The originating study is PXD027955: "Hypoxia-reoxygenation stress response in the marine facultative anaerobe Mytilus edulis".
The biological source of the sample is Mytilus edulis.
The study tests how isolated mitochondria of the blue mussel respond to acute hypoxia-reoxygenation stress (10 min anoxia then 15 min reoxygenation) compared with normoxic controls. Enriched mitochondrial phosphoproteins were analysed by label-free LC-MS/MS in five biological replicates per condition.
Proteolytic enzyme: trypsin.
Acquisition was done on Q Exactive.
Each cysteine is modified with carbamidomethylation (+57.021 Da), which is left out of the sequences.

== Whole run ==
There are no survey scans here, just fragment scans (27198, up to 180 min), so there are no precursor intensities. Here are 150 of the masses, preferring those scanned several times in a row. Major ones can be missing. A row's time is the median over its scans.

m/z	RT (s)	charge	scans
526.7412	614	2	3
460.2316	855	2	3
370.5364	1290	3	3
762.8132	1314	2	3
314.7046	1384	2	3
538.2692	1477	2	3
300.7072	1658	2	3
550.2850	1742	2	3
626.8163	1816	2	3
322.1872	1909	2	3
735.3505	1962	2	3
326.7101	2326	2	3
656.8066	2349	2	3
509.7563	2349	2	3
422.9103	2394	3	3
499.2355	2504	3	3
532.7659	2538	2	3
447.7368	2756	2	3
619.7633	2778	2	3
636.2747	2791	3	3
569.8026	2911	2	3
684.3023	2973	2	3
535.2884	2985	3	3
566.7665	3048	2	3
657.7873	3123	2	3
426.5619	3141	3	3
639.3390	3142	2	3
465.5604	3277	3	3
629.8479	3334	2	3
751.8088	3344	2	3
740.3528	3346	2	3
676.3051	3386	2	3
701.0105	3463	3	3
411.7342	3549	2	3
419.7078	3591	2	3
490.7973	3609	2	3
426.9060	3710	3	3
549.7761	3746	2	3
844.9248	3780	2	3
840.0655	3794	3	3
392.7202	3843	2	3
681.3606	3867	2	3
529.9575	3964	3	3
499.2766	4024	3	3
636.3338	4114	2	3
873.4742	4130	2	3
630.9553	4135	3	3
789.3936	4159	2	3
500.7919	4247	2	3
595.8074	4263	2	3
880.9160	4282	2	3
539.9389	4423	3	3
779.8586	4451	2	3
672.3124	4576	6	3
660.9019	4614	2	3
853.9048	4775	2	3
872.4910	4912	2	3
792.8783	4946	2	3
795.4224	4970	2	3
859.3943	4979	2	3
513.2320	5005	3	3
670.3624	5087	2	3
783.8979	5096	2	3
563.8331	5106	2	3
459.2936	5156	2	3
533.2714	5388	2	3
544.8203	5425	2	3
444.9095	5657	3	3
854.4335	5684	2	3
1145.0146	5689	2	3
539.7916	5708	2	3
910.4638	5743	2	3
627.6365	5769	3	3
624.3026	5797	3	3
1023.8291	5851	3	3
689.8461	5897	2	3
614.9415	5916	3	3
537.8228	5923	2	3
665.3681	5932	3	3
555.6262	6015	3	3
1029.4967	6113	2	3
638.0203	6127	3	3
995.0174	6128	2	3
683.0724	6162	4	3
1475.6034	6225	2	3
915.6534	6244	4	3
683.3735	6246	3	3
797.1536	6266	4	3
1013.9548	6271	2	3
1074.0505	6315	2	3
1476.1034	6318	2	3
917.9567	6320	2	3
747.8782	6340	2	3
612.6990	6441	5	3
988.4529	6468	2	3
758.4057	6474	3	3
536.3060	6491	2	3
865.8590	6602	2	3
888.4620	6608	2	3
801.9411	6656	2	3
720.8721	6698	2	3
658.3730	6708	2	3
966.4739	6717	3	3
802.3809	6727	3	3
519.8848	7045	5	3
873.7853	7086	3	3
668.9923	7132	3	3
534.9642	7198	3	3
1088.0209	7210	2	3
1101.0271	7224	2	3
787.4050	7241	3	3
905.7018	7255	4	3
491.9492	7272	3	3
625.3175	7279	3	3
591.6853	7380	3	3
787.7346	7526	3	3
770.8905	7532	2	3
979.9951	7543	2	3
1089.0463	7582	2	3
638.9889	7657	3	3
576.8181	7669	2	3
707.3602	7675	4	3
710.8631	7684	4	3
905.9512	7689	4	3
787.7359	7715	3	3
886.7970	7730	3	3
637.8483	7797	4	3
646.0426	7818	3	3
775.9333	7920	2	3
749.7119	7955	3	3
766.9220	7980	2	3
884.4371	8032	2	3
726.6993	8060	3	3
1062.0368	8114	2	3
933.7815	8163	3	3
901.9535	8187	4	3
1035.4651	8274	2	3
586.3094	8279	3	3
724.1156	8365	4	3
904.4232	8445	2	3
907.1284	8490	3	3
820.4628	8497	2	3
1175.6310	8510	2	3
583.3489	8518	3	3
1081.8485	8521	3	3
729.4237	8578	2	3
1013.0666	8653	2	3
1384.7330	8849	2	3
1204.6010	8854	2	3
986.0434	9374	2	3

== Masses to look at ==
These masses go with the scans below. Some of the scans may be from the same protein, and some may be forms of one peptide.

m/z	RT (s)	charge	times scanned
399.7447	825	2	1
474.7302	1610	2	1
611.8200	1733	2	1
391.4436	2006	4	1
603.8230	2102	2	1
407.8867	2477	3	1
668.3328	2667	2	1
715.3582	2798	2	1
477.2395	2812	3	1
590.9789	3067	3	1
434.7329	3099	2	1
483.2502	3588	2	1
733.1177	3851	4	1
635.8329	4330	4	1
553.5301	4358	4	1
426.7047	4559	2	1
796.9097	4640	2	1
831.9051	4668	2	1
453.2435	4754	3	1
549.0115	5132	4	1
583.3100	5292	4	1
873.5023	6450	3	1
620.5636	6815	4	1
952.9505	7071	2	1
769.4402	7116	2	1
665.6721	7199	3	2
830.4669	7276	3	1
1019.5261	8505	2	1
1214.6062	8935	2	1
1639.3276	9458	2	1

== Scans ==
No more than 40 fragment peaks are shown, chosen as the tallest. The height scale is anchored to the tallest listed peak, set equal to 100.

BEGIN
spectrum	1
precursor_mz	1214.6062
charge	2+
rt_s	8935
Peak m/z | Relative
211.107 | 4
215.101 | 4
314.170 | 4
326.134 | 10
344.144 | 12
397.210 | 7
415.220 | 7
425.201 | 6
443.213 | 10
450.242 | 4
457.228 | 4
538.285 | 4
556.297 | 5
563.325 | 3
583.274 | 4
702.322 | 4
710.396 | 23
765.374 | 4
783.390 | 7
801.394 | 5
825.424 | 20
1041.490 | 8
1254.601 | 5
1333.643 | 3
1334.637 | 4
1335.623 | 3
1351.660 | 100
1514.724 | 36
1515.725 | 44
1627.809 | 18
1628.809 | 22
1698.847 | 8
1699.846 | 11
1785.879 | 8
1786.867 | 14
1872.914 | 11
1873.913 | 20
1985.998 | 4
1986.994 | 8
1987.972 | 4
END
Fragment assignments:
211.107 b2-H2O
215.101 internal VD
314.170 internal VDV
326.134 b3-H2O
344.144 b3
415.220 a4
425.201 b4-H2O
443.213 b4
450.242 y3
538.285 b5-H2O
556.297 b5
563.325 y4
710.396 y5
783.390 b8-H2O
801.394 b8
825.424 y6
1041.490 y8
1254.601 y10
1333.643 y11-H2O
1334.637 y11-NH3
1351.660 y11
1514.724 y12
1515.725 y12+i
1627.809 y13
1628.809 y13+i
1698.847 y14
1699.846 y14+i
1785.879 y15
1872.914 y16
1873.913 y16+i
1985.998 y17
1986.994 y17+i
Leading candidate: EVDVLSSALYPNVTDDFLQFR
Conf.: 0.99
Alternatives: none in contention

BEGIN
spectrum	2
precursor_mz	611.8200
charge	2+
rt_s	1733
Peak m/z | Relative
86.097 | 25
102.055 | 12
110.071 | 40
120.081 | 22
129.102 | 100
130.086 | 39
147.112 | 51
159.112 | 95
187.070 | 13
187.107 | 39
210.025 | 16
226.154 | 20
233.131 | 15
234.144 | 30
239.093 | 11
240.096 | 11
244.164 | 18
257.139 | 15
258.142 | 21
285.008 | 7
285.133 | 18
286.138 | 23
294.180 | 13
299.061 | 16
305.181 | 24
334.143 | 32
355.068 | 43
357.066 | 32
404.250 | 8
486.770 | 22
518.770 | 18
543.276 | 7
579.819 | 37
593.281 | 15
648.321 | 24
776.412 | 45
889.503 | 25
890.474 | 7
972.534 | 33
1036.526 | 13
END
Fragment assignments:
86.097 immonium L/I
102.055 immonium E
129.102 y1-H2O
130.086 y1-NH3
147.112 y1
159.112 a2
187.107 b2
234.144 y2
258.142 y5-H2O^2
305.181 y3
334.143 b3
404.250 y4
486.770 y9-CH4SO^2
518.770 y9^2
579.819 parent-CH4SO^2
648.321 y6
776.412 y7
889.503 y8
972.534 y9-CH4SO
1036.526 y9
Leading candidate: SVM[Oxidation]IKDEVASK
Conf.: 0.99
Alternatives: none in contention

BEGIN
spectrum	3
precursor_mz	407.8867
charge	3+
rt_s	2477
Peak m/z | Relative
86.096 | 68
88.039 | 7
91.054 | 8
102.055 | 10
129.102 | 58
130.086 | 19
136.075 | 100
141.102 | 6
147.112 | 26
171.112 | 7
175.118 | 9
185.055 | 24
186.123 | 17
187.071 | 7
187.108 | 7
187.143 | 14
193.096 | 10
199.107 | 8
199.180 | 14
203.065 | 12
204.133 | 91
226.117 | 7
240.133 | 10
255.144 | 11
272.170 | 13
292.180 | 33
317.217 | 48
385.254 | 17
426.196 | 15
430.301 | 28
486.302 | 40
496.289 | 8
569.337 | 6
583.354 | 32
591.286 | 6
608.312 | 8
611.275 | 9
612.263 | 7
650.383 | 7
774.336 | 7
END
Fragment assignments:
86.096 immonium L/I
88.039 immonium D
102.055 immonium E
129.102 y1-H2O
130.086 y1-NH3
136.075 immonium Y
147.112 y1
171.112 internal IG
186.123 y2-H2O
187.071 internal AD
187.108 y2-NH3
204.133 y2
240.133 b2-NH3
317.217 y3
426.196 b4-NH3
430.301 y4
611.275 b6-H2O
612.263 b6-NH3
650.383 y6
774.336 b7-H2O
Leading candidate: QKADEGYLIGK
Conf.: 0.99
Alternatives: none in contention

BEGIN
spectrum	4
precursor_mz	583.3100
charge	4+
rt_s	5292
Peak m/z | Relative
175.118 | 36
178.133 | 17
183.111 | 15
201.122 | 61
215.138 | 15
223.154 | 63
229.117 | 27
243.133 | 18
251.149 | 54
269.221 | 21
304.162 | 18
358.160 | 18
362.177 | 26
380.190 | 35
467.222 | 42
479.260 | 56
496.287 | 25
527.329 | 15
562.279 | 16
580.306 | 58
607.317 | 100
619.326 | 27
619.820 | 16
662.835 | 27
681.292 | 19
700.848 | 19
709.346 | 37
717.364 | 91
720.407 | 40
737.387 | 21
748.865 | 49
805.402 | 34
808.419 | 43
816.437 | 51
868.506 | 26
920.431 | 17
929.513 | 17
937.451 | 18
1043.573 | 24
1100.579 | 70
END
Fragment assignments:
175.118 y1
201.122 internal EV-CO
215.138 internal IE-CO
223.154 a2
229.117 internal EV
243.133 internal IE
251.149 b2
304.162 y2
362.177 b3-H2O
380.190 b3
467.222 y3
479.260 b4
580.306 y4
607.317 b5
619.326 y10^2
662.835 y11^2
700.848 b13^2
717.364 y5
720.407 b6
748.865 y13^2
805.402 y14^2
816.437 y6
929.513 y7
1043.573 y8
1100.579 y9
Leading candidate: HIEVQIIGDSHGNIVHLYER with an M+1 precursor
Conf.: 0.99
Alternatives: none in contention

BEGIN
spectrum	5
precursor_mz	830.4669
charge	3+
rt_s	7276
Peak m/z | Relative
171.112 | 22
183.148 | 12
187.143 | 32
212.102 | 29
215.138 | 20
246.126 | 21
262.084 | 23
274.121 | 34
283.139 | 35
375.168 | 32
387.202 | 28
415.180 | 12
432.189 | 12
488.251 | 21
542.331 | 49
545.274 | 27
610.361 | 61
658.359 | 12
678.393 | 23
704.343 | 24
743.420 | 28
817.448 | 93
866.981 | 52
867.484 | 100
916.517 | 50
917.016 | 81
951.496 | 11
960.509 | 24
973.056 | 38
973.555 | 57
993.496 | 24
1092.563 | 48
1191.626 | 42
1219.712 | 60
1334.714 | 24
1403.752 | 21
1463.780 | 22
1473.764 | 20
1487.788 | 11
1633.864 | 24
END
Fragment assignments:
171.112 b2
187.143 internal LT-CO
212.102 internal PN
215.138 internal LT
246.126 internal CL-CO
262.084 internal TC
274.121 internal CL
283.139 internal PNA
375.168 internal LTC
387.202 internal CLL
415.180 internal GIED
432.189 b4
488.251 internal LTCL
542.331 y5
545.274 b5
610.361 y11^2
658.359 b6
678.393 internal PVRPEV
817.448 y15^2
866.981 y16^2
867.484 y8
916.517 y17^2
917.016 y17^2+i
973.056 y18^2
973.555 y18^2+i
1219.712 y11
1463.780 y13
Leading candidate: GLTCLLVVGIEDPVRPEVPNAIK
Conf.: 0.90
Alternatives: none in contention

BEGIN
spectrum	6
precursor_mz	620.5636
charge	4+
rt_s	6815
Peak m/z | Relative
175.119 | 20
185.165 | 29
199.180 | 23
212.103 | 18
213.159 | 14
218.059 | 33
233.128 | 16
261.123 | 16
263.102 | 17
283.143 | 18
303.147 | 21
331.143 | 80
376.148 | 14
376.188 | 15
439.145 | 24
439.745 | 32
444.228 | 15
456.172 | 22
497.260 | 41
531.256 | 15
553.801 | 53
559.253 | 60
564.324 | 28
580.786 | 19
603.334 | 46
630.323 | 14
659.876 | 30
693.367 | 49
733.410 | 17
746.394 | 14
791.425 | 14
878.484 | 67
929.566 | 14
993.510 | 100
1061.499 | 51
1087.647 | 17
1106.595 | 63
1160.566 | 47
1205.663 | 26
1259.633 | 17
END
Fragment assignments:
175.119 y1
185.165 internal LV-CO
212.103 internal PN
213.159 internal LV
218.059 b2
263.102 internal DF
303.147 a3
331.143 b3
376.188 internal DFL
439.745 y7^2
444.228 b4
456.172 internal DPNE
497.260 y8^2
531.256 a5
553.801 y9^2
559.253 b5
564.324 y4
603.334 y10^2
659.876 y11^2
693.367 y5
733.410 y12^2
878.484 y7
993.510 y8
1106.595 y9
1205.663 y10
Leading candidate: CGILDPNEDFLVIDGKEFNKR
Conf.: 0.99
Alternatives: none in contention

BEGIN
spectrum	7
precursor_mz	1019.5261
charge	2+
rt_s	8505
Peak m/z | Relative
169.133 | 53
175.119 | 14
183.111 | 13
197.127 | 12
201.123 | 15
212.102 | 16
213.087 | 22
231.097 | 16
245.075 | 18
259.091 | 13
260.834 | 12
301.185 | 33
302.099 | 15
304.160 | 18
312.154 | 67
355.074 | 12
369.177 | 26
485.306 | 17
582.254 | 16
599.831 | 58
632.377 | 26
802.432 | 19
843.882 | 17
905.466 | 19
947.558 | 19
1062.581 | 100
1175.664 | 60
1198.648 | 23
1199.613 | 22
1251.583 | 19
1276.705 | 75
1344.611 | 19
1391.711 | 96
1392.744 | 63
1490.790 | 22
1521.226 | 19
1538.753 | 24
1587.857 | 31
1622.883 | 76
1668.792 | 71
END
Fragment assignments:
213.087 b2-H2O
231.097 b2
301.185 y3
312.154 internal PVD
369.177 internal GPVD
485.306 y5
632.377 y6
947.558 y9
1062.581 y10
1175.664 y11
1276.705 y12
1490.790 y14
1587.857 y15
Leading candidate: ETYGPVDTLDTTLFLAGPK
Conf.: 0.99
Alternatives: none in contention

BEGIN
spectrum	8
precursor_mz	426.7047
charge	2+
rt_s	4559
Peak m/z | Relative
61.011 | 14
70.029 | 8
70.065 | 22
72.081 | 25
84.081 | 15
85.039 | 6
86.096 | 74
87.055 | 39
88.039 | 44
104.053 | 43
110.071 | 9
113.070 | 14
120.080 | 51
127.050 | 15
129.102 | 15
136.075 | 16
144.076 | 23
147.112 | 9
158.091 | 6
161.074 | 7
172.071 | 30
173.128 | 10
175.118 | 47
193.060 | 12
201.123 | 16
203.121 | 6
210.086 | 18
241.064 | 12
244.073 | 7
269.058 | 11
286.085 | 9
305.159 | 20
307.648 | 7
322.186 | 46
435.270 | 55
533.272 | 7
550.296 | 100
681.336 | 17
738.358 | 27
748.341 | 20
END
Fragment assignments:
86.096 immonium L/I
87.055 a1
88.039 immonium D
104.053 immonium M
120.080 immonium F
144.076 a2
158.091 y1-NH3
172.071 b2
175.118 y1
286.085 b3-NH3
305.159 y2-NH3
322.186 y2
435.270 y3
533.272 y4-NH3
550.296 y4
681.336 y5
738.358 y6
Leading candidate: NGMDIFR
Conf.: 0.99
Alternatives: none in contention

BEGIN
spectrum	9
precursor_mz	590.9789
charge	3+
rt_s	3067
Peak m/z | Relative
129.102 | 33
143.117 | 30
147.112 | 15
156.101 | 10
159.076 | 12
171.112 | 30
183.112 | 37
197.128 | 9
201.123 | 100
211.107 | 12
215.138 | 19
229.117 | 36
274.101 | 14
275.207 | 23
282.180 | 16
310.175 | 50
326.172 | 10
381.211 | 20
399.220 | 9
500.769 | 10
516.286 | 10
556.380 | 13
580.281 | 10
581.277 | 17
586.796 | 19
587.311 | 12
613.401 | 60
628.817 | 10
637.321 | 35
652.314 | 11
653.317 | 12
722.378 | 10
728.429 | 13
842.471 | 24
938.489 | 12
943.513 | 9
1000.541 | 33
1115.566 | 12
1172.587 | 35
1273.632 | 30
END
Fragment assignments:
129.102 y1-H2O
143.117 internal VA-CO
147.112 y1
159.076 internal TG
171.112 internal VA
201.123 a2
211.107 b2-H2O
229.117 b2
274.101 internal TGD
275.207 y2
282.180 internal PAL
310.175 b3-H2O
381.211 b4-H2O
399.220 b4
500.769 y10^2
556.380 y5
586.796 y12^2
613.401 y6
637.321 y13^2
722.378 y15^2
728.429 y7
842.471 y8
943.513 y9
1000.541 y10
1115.566 y11
1172.587 y12
1273.632 y13
Leading candidate: EVVAVTGDGTNDGPALKK
Conf.: 0.99
Alternatives: none in contention

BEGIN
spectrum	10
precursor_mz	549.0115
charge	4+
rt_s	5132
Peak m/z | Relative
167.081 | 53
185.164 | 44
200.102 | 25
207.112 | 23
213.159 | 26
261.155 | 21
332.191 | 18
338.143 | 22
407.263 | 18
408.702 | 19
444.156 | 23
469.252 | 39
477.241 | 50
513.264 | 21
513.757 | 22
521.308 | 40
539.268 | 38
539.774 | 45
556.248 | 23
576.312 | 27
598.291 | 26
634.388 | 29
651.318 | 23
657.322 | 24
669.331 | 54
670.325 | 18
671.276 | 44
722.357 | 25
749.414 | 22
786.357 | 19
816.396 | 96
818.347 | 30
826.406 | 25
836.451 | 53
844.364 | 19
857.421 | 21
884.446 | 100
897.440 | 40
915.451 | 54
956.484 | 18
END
Fragment assignments: none made
Leading candidate: none found

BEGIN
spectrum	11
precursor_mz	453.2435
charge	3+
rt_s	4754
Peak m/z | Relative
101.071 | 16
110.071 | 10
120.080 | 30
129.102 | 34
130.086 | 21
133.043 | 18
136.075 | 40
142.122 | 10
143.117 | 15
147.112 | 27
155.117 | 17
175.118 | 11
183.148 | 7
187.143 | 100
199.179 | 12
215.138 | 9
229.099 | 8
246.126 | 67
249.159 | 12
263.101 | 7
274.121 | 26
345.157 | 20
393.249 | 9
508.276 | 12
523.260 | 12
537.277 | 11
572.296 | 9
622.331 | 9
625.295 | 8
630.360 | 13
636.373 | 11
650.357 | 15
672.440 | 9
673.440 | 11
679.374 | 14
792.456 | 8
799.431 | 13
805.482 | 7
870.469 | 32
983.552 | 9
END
Fragment assignments:
120.080 immonium F
129.102 y1-H2O
130.086 y1-NH3
133.043 immonium C(cam)
136.075 immonium Y
147.112 y1
187.143 a2
215.138 b2
246.126 y4-NH3^2
263.101 internal DF
274.121 internal IC
345.157 internal CLA
393.249 y3
508.276 y4
572.296 y9^2
636.373 y5
799.431 y6
870.469 y7
983.552 y8
Leading candidate: TICLAYKDFVK
Conf.: 0.99
Alternatives: none in contention

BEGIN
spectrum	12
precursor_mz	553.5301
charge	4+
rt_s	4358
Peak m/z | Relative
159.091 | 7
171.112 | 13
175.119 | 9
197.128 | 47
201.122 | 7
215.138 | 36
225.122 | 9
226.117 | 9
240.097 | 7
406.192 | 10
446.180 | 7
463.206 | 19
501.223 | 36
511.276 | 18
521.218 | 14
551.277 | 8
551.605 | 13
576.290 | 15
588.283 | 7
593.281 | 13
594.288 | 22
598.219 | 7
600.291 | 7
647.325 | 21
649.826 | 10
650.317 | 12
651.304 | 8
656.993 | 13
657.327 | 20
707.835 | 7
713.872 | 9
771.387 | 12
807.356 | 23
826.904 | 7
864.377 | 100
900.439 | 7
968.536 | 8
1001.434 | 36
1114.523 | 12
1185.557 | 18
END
Fragment assignments:
171.112 internal IG
175.119 y1
215.138 a2
225.122 b2-H2O
446.180 y3-NH3
463.206 y3
501.223 y8^2
576.290 y4
593.281 y10^2
600.291 y15^3
647.325 y5
649.826 y11^2
656.993 y17^3
657.327 y17^3+i
713.872 y12^2
771.387 y13^2
807.356 y6
826.904 y14-NH3^2
864.377 y7
1001.434 y8
1114.523 y9
1185.557 y10
Leading candidate: EIGLEQDKIALHGCAIQCR
Conf.: 0.99
Alternatives: none in contention

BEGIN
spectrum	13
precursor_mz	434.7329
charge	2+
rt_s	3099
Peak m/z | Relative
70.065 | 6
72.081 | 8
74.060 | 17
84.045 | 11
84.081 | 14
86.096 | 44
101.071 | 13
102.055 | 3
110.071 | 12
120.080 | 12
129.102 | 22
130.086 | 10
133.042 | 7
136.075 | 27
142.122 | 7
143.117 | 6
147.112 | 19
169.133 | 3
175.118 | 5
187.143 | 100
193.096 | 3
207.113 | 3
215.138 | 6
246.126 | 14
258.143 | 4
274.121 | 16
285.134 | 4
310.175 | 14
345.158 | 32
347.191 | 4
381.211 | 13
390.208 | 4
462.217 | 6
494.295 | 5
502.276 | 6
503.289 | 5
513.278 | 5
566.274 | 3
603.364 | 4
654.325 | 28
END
Relative to scan 11, the neutral mass is about 489.26 Da lighter. The peaks in common include scan 11's b2 and y1. Moved by the same mass: that scan's y6 to 310.175 (y2 here), y7 to 381.211 (y3 here), y8 to 494.295 (y4 here).
Fragment assignments:
74.060 a1
84.081 immonium K-NH3
86.096 immonium L/I
129.102 y1-H2O
130.086 y1-NH3
133.042 immonium C(cam)
136.075 immonium Y
147.112 y1
187.143 a2
215.138 b2
246.126 internal IC-CO
274.121 internal IC
310.175 y2
345.158 internal CLA
381.211 y3
494.295 y4
654.325 y5
Leading candidate: TICLAYK
Conf.: 0.99
Alternatives: none in contention

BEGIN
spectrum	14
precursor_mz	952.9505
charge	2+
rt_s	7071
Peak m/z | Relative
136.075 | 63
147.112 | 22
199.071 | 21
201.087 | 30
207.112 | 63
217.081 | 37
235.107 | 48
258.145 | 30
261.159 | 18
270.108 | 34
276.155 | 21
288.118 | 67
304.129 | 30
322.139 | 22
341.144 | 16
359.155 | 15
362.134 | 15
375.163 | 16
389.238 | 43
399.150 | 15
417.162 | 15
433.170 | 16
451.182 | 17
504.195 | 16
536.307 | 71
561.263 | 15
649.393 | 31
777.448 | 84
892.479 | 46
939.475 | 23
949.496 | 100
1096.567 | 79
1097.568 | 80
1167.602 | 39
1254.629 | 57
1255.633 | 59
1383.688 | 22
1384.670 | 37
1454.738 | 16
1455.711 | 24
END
Fragment assignments:
136.075 immonium Y
147.112 y1
199.071 internal SE-H2O
201.087 internal EA
207.112 a2
217.081 internal SE
235.107 b2
258.145 y2-H2O
261.159 internal LF
270.108 internal SEA-H2O
276.155 y2
288.118 internal SEA
304.129 b3-H2O
322.139 b3
359.155 internal AESA
389.238 y3
417.162 internal SEAE
433.170 b4-H2O
451.182 b4
536.307 y4
649.393 y5
777.448 y7
892.479 y8
949.496 y9
1096.567 y10
1097.568 y10+i
1167.602 y11
1254.629 y12
1255.633 y12+i
1383.688 y13
Leading candidate: AYSEAESAFGN[Deamidated]GALFLEK
Conf.: 0.99
Alternatives: none in contention

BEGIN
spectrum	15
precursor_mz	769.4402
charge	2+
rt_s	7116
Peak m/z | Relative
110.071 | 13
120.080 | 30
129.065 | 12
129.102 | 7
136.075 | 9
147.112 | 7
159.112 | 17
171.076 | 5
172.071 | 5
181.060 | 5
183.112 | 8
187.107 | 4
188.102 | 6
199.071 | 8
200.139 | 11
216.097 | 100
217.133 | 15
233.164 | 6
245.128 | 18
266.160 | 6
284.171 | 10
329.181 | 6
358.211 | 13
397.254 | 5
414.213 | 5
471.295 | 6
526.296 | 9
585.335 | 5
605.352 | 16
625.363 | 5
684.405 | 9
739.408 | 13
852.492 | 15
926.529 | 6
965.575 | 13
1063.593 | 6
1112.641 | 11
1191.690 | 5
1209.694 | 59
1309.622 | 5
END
Fragment assignments:
110.071 immonium H
120.080 immonium F
129.102 y1-H2O
147.112 y1
188.102 a2
199.071 b2-NH3
216.097 b2
217.133 internal PF-CO
245.128 internal PF
266.160 y2-H2O
284.171 y2
329.181 b3
358.211 internal IPF
471.295 internal IPFL
526.296 y4
585.335 internal PFLLN
605.352 y10^2
625.363 y5
684.405 internal PFLLNV
739.408 y6
852.492 y7
965.575 y8
1112.641 y9
1191.690 y10-H2O
1209.694 y10
Leading candidate: TNIPFLLNVLEHK
Conf.: 0.98
Alternatives: none in contention

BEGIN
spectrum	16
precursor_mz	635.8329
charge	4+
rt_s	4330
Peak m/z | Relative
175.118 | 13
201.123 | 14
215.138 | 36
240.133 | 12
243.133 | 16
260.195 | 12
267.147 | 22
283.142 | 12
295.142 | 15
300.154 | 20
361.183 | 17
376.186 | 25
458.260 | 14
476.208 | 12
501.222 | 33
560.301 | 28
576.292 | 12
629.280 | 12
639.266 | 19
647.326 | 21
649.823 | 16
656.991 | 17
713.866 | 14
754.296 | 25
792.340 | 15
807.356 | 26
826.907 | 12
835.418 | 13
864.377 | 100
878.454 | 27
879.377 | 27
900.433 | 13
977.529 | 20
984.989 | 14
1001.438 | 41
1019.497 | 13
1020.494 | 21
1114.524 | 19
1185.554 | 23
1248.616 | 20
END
Fragment assignments:
175.118 y1
201.123 b2
215.138 internal EI-CO
243.133 internal EI
300.154 internal EIG
458.260 b4
501.222 y8^2
576.292 y4
647.326 y5
649.823 y11^2
656.991 y17^3
713.866 y12^2
807.356 y6
826.907 y14-NH3^2
835.418 y14^2
864.377 y7
984.989 y17^2
1001.438 y8
1114.524 y9
1185.554 y10
Leading candidate: SLKEIGLEQDKIALHGCAIQCR with an M+1 precursor
Conf.: 0.99
Alternatives: none in contention

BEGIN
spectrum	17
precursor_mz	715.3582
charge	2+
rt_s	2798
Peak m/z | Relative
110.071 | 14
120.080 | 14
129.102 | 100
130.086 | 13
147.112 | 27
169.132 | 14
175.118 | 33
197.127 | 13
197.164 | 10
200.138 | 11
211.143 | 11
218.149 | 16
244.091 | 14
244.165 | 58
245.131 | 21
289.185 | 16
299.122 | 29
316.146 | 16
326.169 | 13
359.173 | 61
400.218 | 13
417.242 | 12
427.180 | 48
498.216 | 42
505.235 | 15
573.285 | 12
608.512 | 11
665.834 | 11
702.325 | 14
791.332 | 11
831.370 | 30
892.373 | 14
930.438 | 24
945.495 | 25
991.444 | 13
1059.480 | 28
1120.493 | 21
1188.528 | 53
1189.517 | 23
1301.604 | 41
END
Fragment assignments:
110.071 immonium H
120.080 immonium F
175.118 y1
573.285 y4
702.325 y5
831.370 y6
930.438 y7
1059.480 y8
1188.528 y9
1301.604 y10
Leading candidate: KLEEVEENFHR
Conf.: 0.99
Alternatives: none in contention

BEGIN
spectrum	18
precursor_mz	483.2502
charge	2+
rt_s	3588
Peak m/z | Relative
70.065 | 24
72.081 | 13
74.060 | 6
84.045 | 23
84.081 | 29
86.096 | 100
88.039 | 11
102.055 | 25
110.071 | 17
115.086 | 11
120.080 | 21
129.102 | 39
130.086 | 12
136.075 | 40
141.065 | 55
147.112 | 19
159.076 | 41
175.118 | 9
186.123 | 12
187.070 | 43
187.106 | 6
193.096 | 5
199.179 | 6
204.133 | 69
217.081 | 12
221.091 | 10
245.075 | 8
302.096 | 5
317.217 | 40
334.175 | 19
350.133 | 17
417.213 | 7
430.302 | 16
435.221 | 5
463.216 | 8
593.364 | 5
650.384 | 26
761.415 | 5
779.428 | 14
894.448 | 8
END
Compared with scan 3, the neutral mass is about 256.15 Da lighter. The peaks in common include that scan's y1, y2, y3, y4 and y6.
Fragment assignments:
84.045 immonium E-H2O
84.081 immonium K-NH3
86.096 immonium L/I
88.039 immonium D
102.055 immonium E
129.102 y1-H2O
130.086 y1-NH3
136.075 immonium Y
147.112 y1
159.076 a2
186.123 y2-H2O
187.070 b2
187.106 y2-NH3
193.096 internal GY-CO
204.133 y2
217.081 internal DE-CO
221.091 internal GY
245.075 internal DE
302.096 internal DEG
317.217 y3
334.175 internal GYL
350.133 internal EGY
430.302 y4
463.216 internal EGYL
593.364 y5
650.384 y6
761.415 y7-H2O
779.428 y7
894.448 y8
Leading candidate: ADEGYLIGK
Conf.: 0.99
Alternatives: none in contention

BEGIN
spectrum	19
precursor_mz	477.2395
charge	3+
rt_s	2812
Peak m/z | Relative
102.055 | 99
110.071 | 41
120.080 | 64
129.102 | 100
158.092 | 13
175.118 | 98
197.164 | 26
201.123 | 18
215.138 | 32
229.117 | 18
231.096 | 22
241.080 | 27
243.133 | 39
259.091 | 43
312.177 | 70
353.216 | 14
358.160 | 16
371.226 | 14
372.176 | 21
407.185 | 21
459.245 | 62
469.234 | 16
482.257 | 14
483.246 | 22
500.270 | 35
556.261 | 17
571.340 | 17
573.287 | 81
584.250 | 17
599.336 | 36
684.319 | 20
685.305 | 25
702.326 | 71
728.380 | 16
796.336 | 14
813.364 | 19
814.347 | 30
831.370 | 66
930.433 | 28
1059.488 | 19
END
The same neutral mass as scan 17, in a different charge state and at about the same time. Recurring here: scan 17's y1, y4, y5, y6, y7 and y8.
Fragment assignments:
102.055 immonium E
110.071 immonium H
120.080 immonium F
158.092 y1-NH3
175.118 y1
201.123 internal EV-CO
215.138 internal LE-CO
229.117 internal EV
231.096 internal EE-CO
241.080 internal EE-H2O
243.133 internal LE
259.091 internal EE
312.177 y2
353.216 b3-H2O
358.160 internal EEV
371.226 b3
372.176 internal LEE
407.185 y6-H2O^2
459.245 y3
482.257 b4-H2O
483.246 b4-NH3
500.270 b4
556.261 y4-NH3
571.340 a5
573.287 y4
599.336 b5
684.319 y5-H2O
685.305 y5-NH3
702.326 y5
728.380 b6
813.364 y6-H2O
814.347 y6-NH3
831.370 y6
930.433 y7
1059.488 y8
Leading candidate: KLEEVEENFHR
Conf.: 0.99
Alternatives: none in contention

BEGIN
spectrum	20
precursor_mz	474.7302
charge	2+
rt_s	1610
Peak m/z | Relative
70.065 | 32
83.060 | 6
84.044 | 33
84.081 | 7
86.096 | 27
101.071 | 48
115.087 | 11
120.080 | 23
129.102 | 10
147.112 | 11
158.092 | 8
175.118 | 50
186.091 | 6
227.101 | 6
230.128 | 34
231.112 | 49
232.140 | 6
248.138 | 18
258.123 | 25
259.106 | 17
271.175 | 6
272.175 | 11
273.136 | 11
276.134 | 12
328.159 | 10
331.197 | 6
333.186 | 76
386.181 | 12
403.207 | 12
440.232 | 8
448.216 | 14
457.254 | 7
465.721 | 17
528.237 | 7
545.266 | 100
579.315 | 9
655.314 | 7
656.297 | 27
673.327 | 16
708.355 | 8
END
Fragment assignments:
70.065 immonium P
84.044 immonium Q-NH3
101.071 a1
120.080 immonium F
158.092 y1-NH3
175.118 y1
232.140 y2
248.138 a2
258.123 b2-H2O
259.106 b2-NH3
273.136 y5^2
276.134 b2
328.159 y6-H2O^2
333.186 y3
386.181 b3-H2O
448.216 y4
465.721 parent-H2O^2
528.237 y5-NH3
545.266 y5
655.314 y6-H2O
656.297 y6-NH3
673.327 y6
Leading candidate: QFQPDTGR
Conf.: 0.99
Alternatives: none in contention

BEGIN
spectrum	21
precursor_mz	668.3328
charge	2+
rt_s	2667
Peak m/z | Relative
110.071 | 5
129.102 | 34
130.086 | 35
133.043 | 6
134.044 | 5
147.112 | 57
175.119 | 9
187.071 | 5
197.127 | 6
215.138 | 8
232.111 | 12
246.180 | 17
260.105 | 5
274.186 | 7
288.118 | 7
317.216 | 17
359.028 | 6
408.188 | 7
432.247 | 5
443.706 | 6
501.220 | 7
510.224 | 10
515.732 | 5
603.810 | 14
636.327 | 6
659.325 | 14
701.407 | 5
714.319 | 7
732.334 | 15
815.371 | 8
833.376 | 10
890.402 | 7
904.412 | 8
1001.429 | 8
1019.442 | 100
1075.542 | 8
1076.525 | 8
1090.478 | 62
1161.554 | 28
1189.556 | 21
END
Fragment assignments:
129.102 y1-H2O
130.086 y1-NH3
147.112 y1
187.071 internal AD
215.138 a2
246.180 y2
288.118 internal TAD
317.216 y3
408.188 b7-H2O^2
432.247 y4
443.706 b8-H2O^2
501.220 b9-H2O^2
510.224 b9^2
603.810 y11^2
659.325 parent-H2O^2
714.319 b6-H2O
732.334 b6
815.371 b7-H2O
833.376 b7
904.412 b8
1001.429 b9-H2O
1019.442 b9
1090.478 b10
1161.554 a11
1189.556 b11
Leading candidate: EIRDSMTADAVK
Conf.: 0.99
Alternatives: none in contention

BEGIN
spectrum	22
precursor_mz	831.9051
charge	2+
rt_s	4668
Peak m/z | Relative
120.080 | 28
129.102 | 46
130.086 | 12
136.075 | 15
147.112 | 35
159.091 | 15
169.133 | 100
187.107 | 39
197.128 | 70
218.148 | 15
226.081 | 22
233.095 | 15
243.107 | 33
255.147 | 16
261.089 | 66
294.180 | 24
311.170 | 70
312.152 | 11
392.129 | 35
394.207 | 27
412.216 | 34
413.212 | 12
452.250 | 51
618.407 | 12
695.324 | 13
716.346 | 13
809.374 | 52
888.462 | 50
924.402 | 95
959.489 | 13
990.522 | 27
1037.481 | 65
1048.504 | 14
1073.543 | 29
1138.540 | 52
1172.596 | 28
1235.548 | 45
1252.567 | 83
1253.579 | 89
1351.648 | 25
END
Fragment assignments:
129.102 y1-H2O
130.086 y1-NH3
147.112 y1
233.095 a2
261.089 b2
392.129 b3
888.462 y8
959.489 y9
1073.543 y10
1172.596 y11
Leading candidate: MEMVVNAPCSGIVQK
Conf.: 0.99
Alternatives: none in contention

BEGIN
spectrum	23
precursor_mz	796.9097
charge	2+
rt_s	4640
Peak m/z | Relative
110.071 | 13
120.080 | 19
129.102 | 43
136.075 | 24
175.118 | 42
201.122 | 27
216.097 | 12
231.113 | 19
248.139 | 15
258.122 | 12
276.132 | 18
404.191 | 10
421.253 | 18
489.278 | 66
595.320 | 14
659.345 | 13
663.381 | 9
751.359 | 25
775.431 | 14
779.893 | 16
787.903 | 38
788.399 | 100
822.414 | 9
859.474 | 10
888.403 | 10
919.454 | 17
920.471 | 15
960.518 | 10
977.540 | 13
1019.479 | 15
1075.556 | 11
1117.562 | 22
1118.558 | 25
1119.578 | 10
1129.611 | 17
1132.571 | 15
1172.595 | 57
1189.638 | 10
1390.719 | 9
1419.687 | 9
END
Against scan 20, this peptide measures about 644.36 Da heavier. Recurring here: that scan's b2 and y1. Shifted by that mass, divided by the ion's charge: scan 20's y3 to 977.540 (y8 here), y5 to 1189.638 (y10 here), y5^2 to 595.320 (y10^2 here).
Fragment assignments:
120.080 immonium F
175.118 y1
248.139 a2
258.122 b2-H2O
276.132 b2
404.191 b3
421.253 y3
489.278 y8^2
595.320 y10^2
659.345 y11^2
663.381 y5
787.903 parent-H2O^2
788.399 parent-NH3^2
859.474 y7-NH3
960.518 y8-NH3
977.540 y8
1075.556 y9-NH3
1172.595 y10-NH3
1189.638 y10
Leading candidate: QFQPDTGRIEVFR
Conf.: 0.99
Alternatives: none in contention

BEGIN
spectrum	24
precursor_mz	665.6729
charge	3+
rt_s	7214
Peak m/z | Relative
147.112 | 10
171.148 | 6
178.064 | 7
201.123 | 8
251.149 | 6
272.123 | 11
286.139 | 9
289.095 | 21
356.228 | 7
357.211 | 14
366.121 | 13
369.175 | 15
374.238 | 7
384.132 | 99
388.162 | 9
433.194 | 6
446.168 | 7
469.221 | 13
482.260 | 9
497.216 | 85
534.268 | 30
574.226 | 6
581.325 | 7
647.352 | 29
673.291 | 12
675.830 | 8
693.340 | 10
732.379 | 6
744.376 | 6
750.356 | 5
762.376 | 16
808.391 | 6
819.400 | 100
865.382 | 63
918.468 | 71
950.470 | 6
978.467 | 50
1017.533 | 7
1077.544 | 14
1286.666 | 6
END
Fragment assignments:
147.112 y1
251.149 internal HI
272.123 internal VGD
286.139 internal GDL
289.095 internal CQ
356.228 y3-H2O
357.211 y3-NH3
366.121 b3-H2O
369.175 internal PVGD
374.238 y3
384.132 b3
388.162 internal CQV
433.194 b8^2
446.168 internal GDIC
469.221 a4
482.260 internal PVGDL
497.216 b4
534.268 y4
581.325 internal PVGDLV
647.352 y5
693.340 b6
750.356 b7
762.376 y6
819.400 y7
865.382 b8
918.468 y8
950.470 a9
978.467 b9
1017.533 y9
1077.544 b10
Leading candidate: DMHIPVGDLVVGDICQVK
Conf.: 0.99
Alternatives: none in contention

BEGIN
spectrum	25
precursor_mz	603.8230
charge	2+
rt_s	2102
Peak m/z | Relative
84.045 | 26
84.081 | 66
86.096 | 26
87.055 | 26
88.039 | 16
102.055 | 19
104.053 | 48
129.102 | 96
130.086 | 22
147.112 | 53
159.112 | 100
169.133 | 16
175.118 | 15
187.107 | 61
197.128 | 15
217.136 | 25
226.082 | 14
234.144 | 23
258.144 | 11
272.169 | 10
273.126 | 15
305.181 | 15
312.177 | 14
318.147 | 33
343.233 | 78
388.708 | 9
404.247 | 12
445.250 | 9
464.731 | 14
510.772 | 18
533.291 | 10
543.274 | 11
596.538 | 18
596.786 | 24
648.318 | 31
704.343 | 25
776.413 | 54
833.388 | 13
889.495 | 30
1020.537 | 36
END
Compared with scan 2, the neutral mass is about 15.99 Da lighter. Shared peaks include that scan's b2, y1, y2, y3, y4, y6, y7 and y8. Shifted by that mass, divided by the ion's charge: scan 2's b3 to 318.147, y9 to 1020.537, y9^2 to 510.772.
Fragment assignments:
84.045 immonium E-H2O
84.081 immonium K-NH3
86.096 immonium L/I
88.039 immonium D
102.055 immonium E
104.053 immonium M
129.102 y1-H2O
130.086 y1-NH3
147.112 y1
159.112 a2
187.107 b2
234.144 y2
258.144 y5-H2O^2
305.181 y3
318.147 b3
388.708 y7^2
404.247 y4
445.250 y8^2
510.772 y9^2
533.291 y5
648.318 y6
776.413 y7
889.495 y8
1020.537 y9
Leading candidate: SVMIKDEVASK
Conf.: 0.99
Alternatives: none in contention

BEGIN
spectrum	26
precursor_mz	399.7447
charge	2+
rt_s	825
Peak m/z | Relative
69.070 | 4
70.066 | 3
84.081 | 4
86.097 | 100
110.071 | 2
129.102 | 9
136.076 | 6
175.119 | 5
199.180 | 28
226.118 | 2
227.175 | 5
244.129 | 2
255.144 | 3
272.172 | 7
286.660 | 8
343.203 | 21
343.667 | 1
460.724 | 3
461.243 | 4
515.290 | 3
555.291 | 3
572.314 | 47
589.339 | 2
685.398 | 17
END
Fragment assignments:
70.066 immonium P
84.081 immonium K-NH3
86.097 immonium L/I
175.119 y1
199.180 a2
227.175 b2
244.129 internal DK
255.144 y2-NH3
272.172 y2
286.660 y5^2
343.203 y6^2
515.290 y4
555.291 y5-NH3
572.314 y5
685.398 y6
Leading candidate: ILGDKPR
Conf.: 0.99
Alternatives: none in contention

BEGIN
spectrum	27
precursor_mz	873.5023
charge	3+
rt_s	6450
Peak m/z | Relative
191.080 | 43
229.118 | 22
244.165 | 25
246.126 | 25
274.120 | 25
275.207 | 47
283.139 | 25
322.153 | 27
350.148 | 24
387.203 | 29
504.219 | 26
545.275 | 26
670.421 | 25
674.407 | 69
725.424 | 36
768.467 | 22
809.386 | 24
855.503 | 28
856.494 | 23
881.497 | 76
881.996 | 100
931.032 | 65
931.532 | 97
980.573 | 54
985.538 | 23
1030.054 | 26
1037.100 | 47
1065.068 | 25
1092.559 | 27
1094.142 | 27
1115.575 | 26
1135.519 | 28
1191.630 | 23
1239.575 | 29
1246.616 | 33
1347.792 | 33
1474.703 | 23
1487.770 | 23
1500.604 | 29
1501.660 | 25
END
Fragment assignments:
244.165 a3
275.207 y2
283.139 internal PNA
387.203 internal CLL
545.275 b5
670.421 y6
674.407 y12^2
856.494 b8
881.497 y16^2
881.996 y16^2+i
931.032 y17^2
931.532 y17^2+i
980.573 y18^2
1037.100 y19^2
1347.792 y12
Leading candidate: GLTCLLVVGIEDPVRPEVPNAIKK with an M+1 precursor
Conf.: 0.90
Alternatives: none in contention

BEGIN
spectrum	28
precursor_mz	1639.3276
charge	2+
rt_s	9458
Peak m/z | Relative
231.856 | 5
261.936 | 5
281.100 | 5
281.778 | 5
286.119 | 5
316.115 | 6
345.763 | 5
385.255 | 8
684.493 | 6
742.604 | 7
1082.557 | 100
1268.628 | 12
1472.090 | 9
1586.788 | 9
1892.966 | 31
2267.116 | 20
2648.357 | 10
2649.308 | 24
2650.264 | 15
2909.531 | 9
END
Fragment assignments:
316.115 b3
385.255 y3
1082.557 y10
1268.628 y12
2648.357 y24
2649.308 b25-NH3
Leading candidate: AEDLSLPVSVIEYFQGFLGEPPGGYPEPLR with an M+1 precursor
Conf.: 0.45
Alternatives: AEDLSLPVSVIEYFQ[Deamidated]GFLGEPPGGYPEPLR 0.15; something else 0.40
Deamidation and a 13C precursor both add about 1 Da.

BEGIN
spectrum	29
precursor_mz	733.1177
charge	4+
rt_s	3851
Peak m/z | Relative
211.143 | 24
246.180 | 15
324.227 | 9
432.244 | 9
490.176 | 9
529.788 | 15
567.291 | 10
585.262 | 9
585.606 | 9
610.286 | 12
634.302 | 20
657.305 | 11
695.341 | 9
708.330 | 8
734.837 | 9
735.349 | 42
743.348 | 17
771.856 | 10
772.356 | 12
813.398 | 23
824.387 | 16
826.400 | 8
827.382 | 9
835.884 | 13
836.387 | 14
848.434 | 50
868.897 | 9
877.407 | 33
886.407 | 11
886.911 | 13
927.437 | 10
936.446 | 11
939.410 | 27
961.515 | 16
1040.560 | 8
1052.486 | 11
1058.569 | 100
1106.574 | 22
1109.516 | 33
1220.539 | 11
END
Fragment assignments:
211.143 internal PL
246.180 y2
324.227 internal PLL
432.244 y4
529.788 y10^2
634.302 y6
657.305 b13^2
734.837 b15-NH3^2
735.349 y7
743.348 b15^2
771.856 b16^2
772.356 b16^2+i
826.400 b8
835.884 b17^2
836.387 b17^2+i
848.434 y8
877.407 b18-H2O^2
886.407 b18^2
886.911 b18^2+i
927.437 b19-NH3^2
961.515 y9
1040.560 y10-H2O
1058.569 y10
Leading candidate: KKGDGPNEGSQTNTAGQTVPLLTSDADVK with an M+1 precursor
Conf.: 0.85
Alternatives: something else 0.15

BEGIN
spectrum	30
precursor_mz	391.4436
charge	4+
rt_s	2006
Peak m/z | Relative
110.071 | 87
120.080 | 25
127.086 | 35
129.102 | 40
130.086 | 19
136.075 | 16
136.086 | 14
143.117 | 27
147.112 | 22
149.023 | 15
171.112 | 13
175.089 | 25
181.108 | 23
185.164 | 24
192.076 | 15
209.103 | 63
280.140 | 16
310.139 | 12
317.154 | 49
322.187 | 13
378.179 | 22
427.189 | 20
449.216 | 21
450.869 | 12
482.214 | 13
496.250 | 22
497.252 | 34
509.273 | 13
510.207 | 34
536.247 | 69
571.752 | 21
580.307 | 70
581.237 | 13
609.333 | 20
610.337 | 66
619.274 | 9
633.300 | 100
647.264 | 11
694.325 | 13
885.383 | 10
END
Fragment assignments:
110.071 immonium H
129.102 y1-H2O
130.086 y1-NH3
147.112 y1
181.108 internal AH-CO
185.164 a2
209.103 internal AH
280.140 internal AHA
317.154 y6^2
322.187 internal IAH
378.179 y3
427.189 y11^3
449.216 y4
450.869 y12^3
510.207 internal HAWD
536.247 y5
571.752 y10^2
633.300 y6
885.383 y8
Leading candidate: VIAHAWDHPSACAK
Conf.: 0.99
Alternatives: none in contention

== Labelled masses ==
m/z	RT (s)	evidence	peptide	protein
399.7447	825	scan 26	ILGDKPR	pyruvate carboxylase (A0A8S3RTJ0)
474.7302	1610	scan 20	QFQPDTGR	pyruvate carboxylase (A0A8S3RTJ0)
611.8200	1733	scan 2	SVM[Oxidation]IKDEVASK	pyruvate carboxylase (A0A8S3RTJ0)
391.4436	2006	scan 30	VIAHAWDHPSACAK	pyruvate carboxylase (A0A8S3RTJ0)
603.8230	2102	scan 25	SVMIKDEVASK	pyruvate carboxylase (A0A8S3RTJ0)
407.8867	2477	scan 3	QKADEGYLIGK	pyruvate carboxylase (A0A8S3RTJ0)
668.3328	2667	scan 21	EIRDSMTADAVK	pyruvate carboxylase (A0A8S3RTJ0)
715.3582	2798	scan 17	KLEEVEENFHR	pyruvate carboxylase (A0A8S3RTJ0)
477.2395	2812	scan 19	KLEEVEENFHR	pyruvate carboxylase (A0A8S3RTJ0)
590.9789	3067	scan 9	EVVAVTGDGTNDGPALKK	Calcium-transporting ATPase (A0A8S3TCB2)
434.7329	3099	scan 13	TICLAYK	Calcium-transporting ATPase (A0A8S3TCB2)
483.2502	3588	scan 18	ADEGYLIGK	pyruvate carboxylase (A0A8S3RTJ0)
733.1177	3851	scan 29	KKGDGPNEGSQTNTAGQTVPLLTSDADVK with an M+1 precursor	Calcium-transporting ATPase (A0A8S3TCB2)
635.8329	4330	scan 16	SLKEIGLEQDKIALHGCAIQCR with an M+1 precursor	pyruvate carboxylase (A0A8S3RTJ0)
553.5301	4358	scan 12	EIGLEQDKIALHGCAIQCR	pyruvate carboxylase (A0A8S3RTJ0)
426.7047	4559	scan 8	NGMDIFR	pyruvate carboxylase (A0A8S3RTJ0)
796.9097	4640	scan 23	QFQPDTGRIEVFR	pyruvate carboxylase (A0A8S3RTJ0)
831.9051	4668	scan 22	MEMVVNAPCSGIVQK	pyruvate carboxylase (A0A8S3RTJ0)
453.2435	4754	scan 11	TICLAYKDFVK	Calcium-transporting ATPase (A0A8S3TCB2)
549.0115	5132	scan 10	unassigned	-
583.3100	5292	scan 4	HIEVQIIGDSHGNIVHLYER with an M+1 precursor	pyruvate carboxylase (A0A8S3RTJ0)
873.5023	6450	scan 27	GLTCLLVVGIEDPVRPEVPNAIKK with an M+1 precursor	Calcium-transporting ATPase (A0A8S3TCB2)
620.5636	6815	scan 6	CGILDPNEDFLVIDGKEFNKR	Calcium-transporting ATPase (A0A8S3TCB2)
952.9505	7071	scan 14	AYSEAESAFGN[Deamidated]GALFLEK	pyruvate carboxylase (A0A8S3RTJ0)
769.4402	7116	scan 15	TNIPFLLNVLEHK	pyruvate carboxylase (A0A8S3RTJ0)
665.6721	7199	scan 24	DMHIPVGDLVVGDICQVK	Calcium-transporting ATPase (A0A8S3TCB2)
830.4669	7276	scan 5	GLTCLLVVGIEDPVRPEVPNAIK	Calcium-transporting ATPase (A0A8S3TCB2)
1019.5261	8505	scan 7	ETYGPVDTLDTTLFLAGPK	pyruvate carboxylase (A0A8S3RTJ0)
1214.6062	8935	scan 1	EVDVLSSALYPNVTDDFLQFR	pyruvate carboxylase (A0A8S3RTJ0)
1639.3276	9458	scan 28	AEDLSLPVSVIEYFQGFLGEPPGGYPEPLR with an M+1 precursor (only a guess)	pyruvate carboxylase (A0A8S3RTJ0), if the peptide is right

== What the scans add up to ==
- Scans 1, 2, 3, 4, 7, 8, 12, 14, 15, 16, 17, 18, 19, 20, 21, 22, 23, 25, 26 and 30: 18 peptides of pyruvate carboxylase (MEDL_25754, A0A8S3RTJ0). These scans cover residues 93-103, 224-252, 259-278, 301-312, 371-392, 401-413, 444-457, 472-484, 714-720, 1022-1028, 1059-1098, 1141-1151 and 1200-1214 of its 1237 residues. Scan 28 may belong here too.
- Scans 5, 6, 9, 11, 13, 24, 27 and 29: 8 peptides of Calcium-transporting ATPase (MEDL_42042, A0A8S3TCB2). These scans cover residues 187-204, 295-323, 655-665, 691-714, 740-760 and 808-825 of its 972 residues.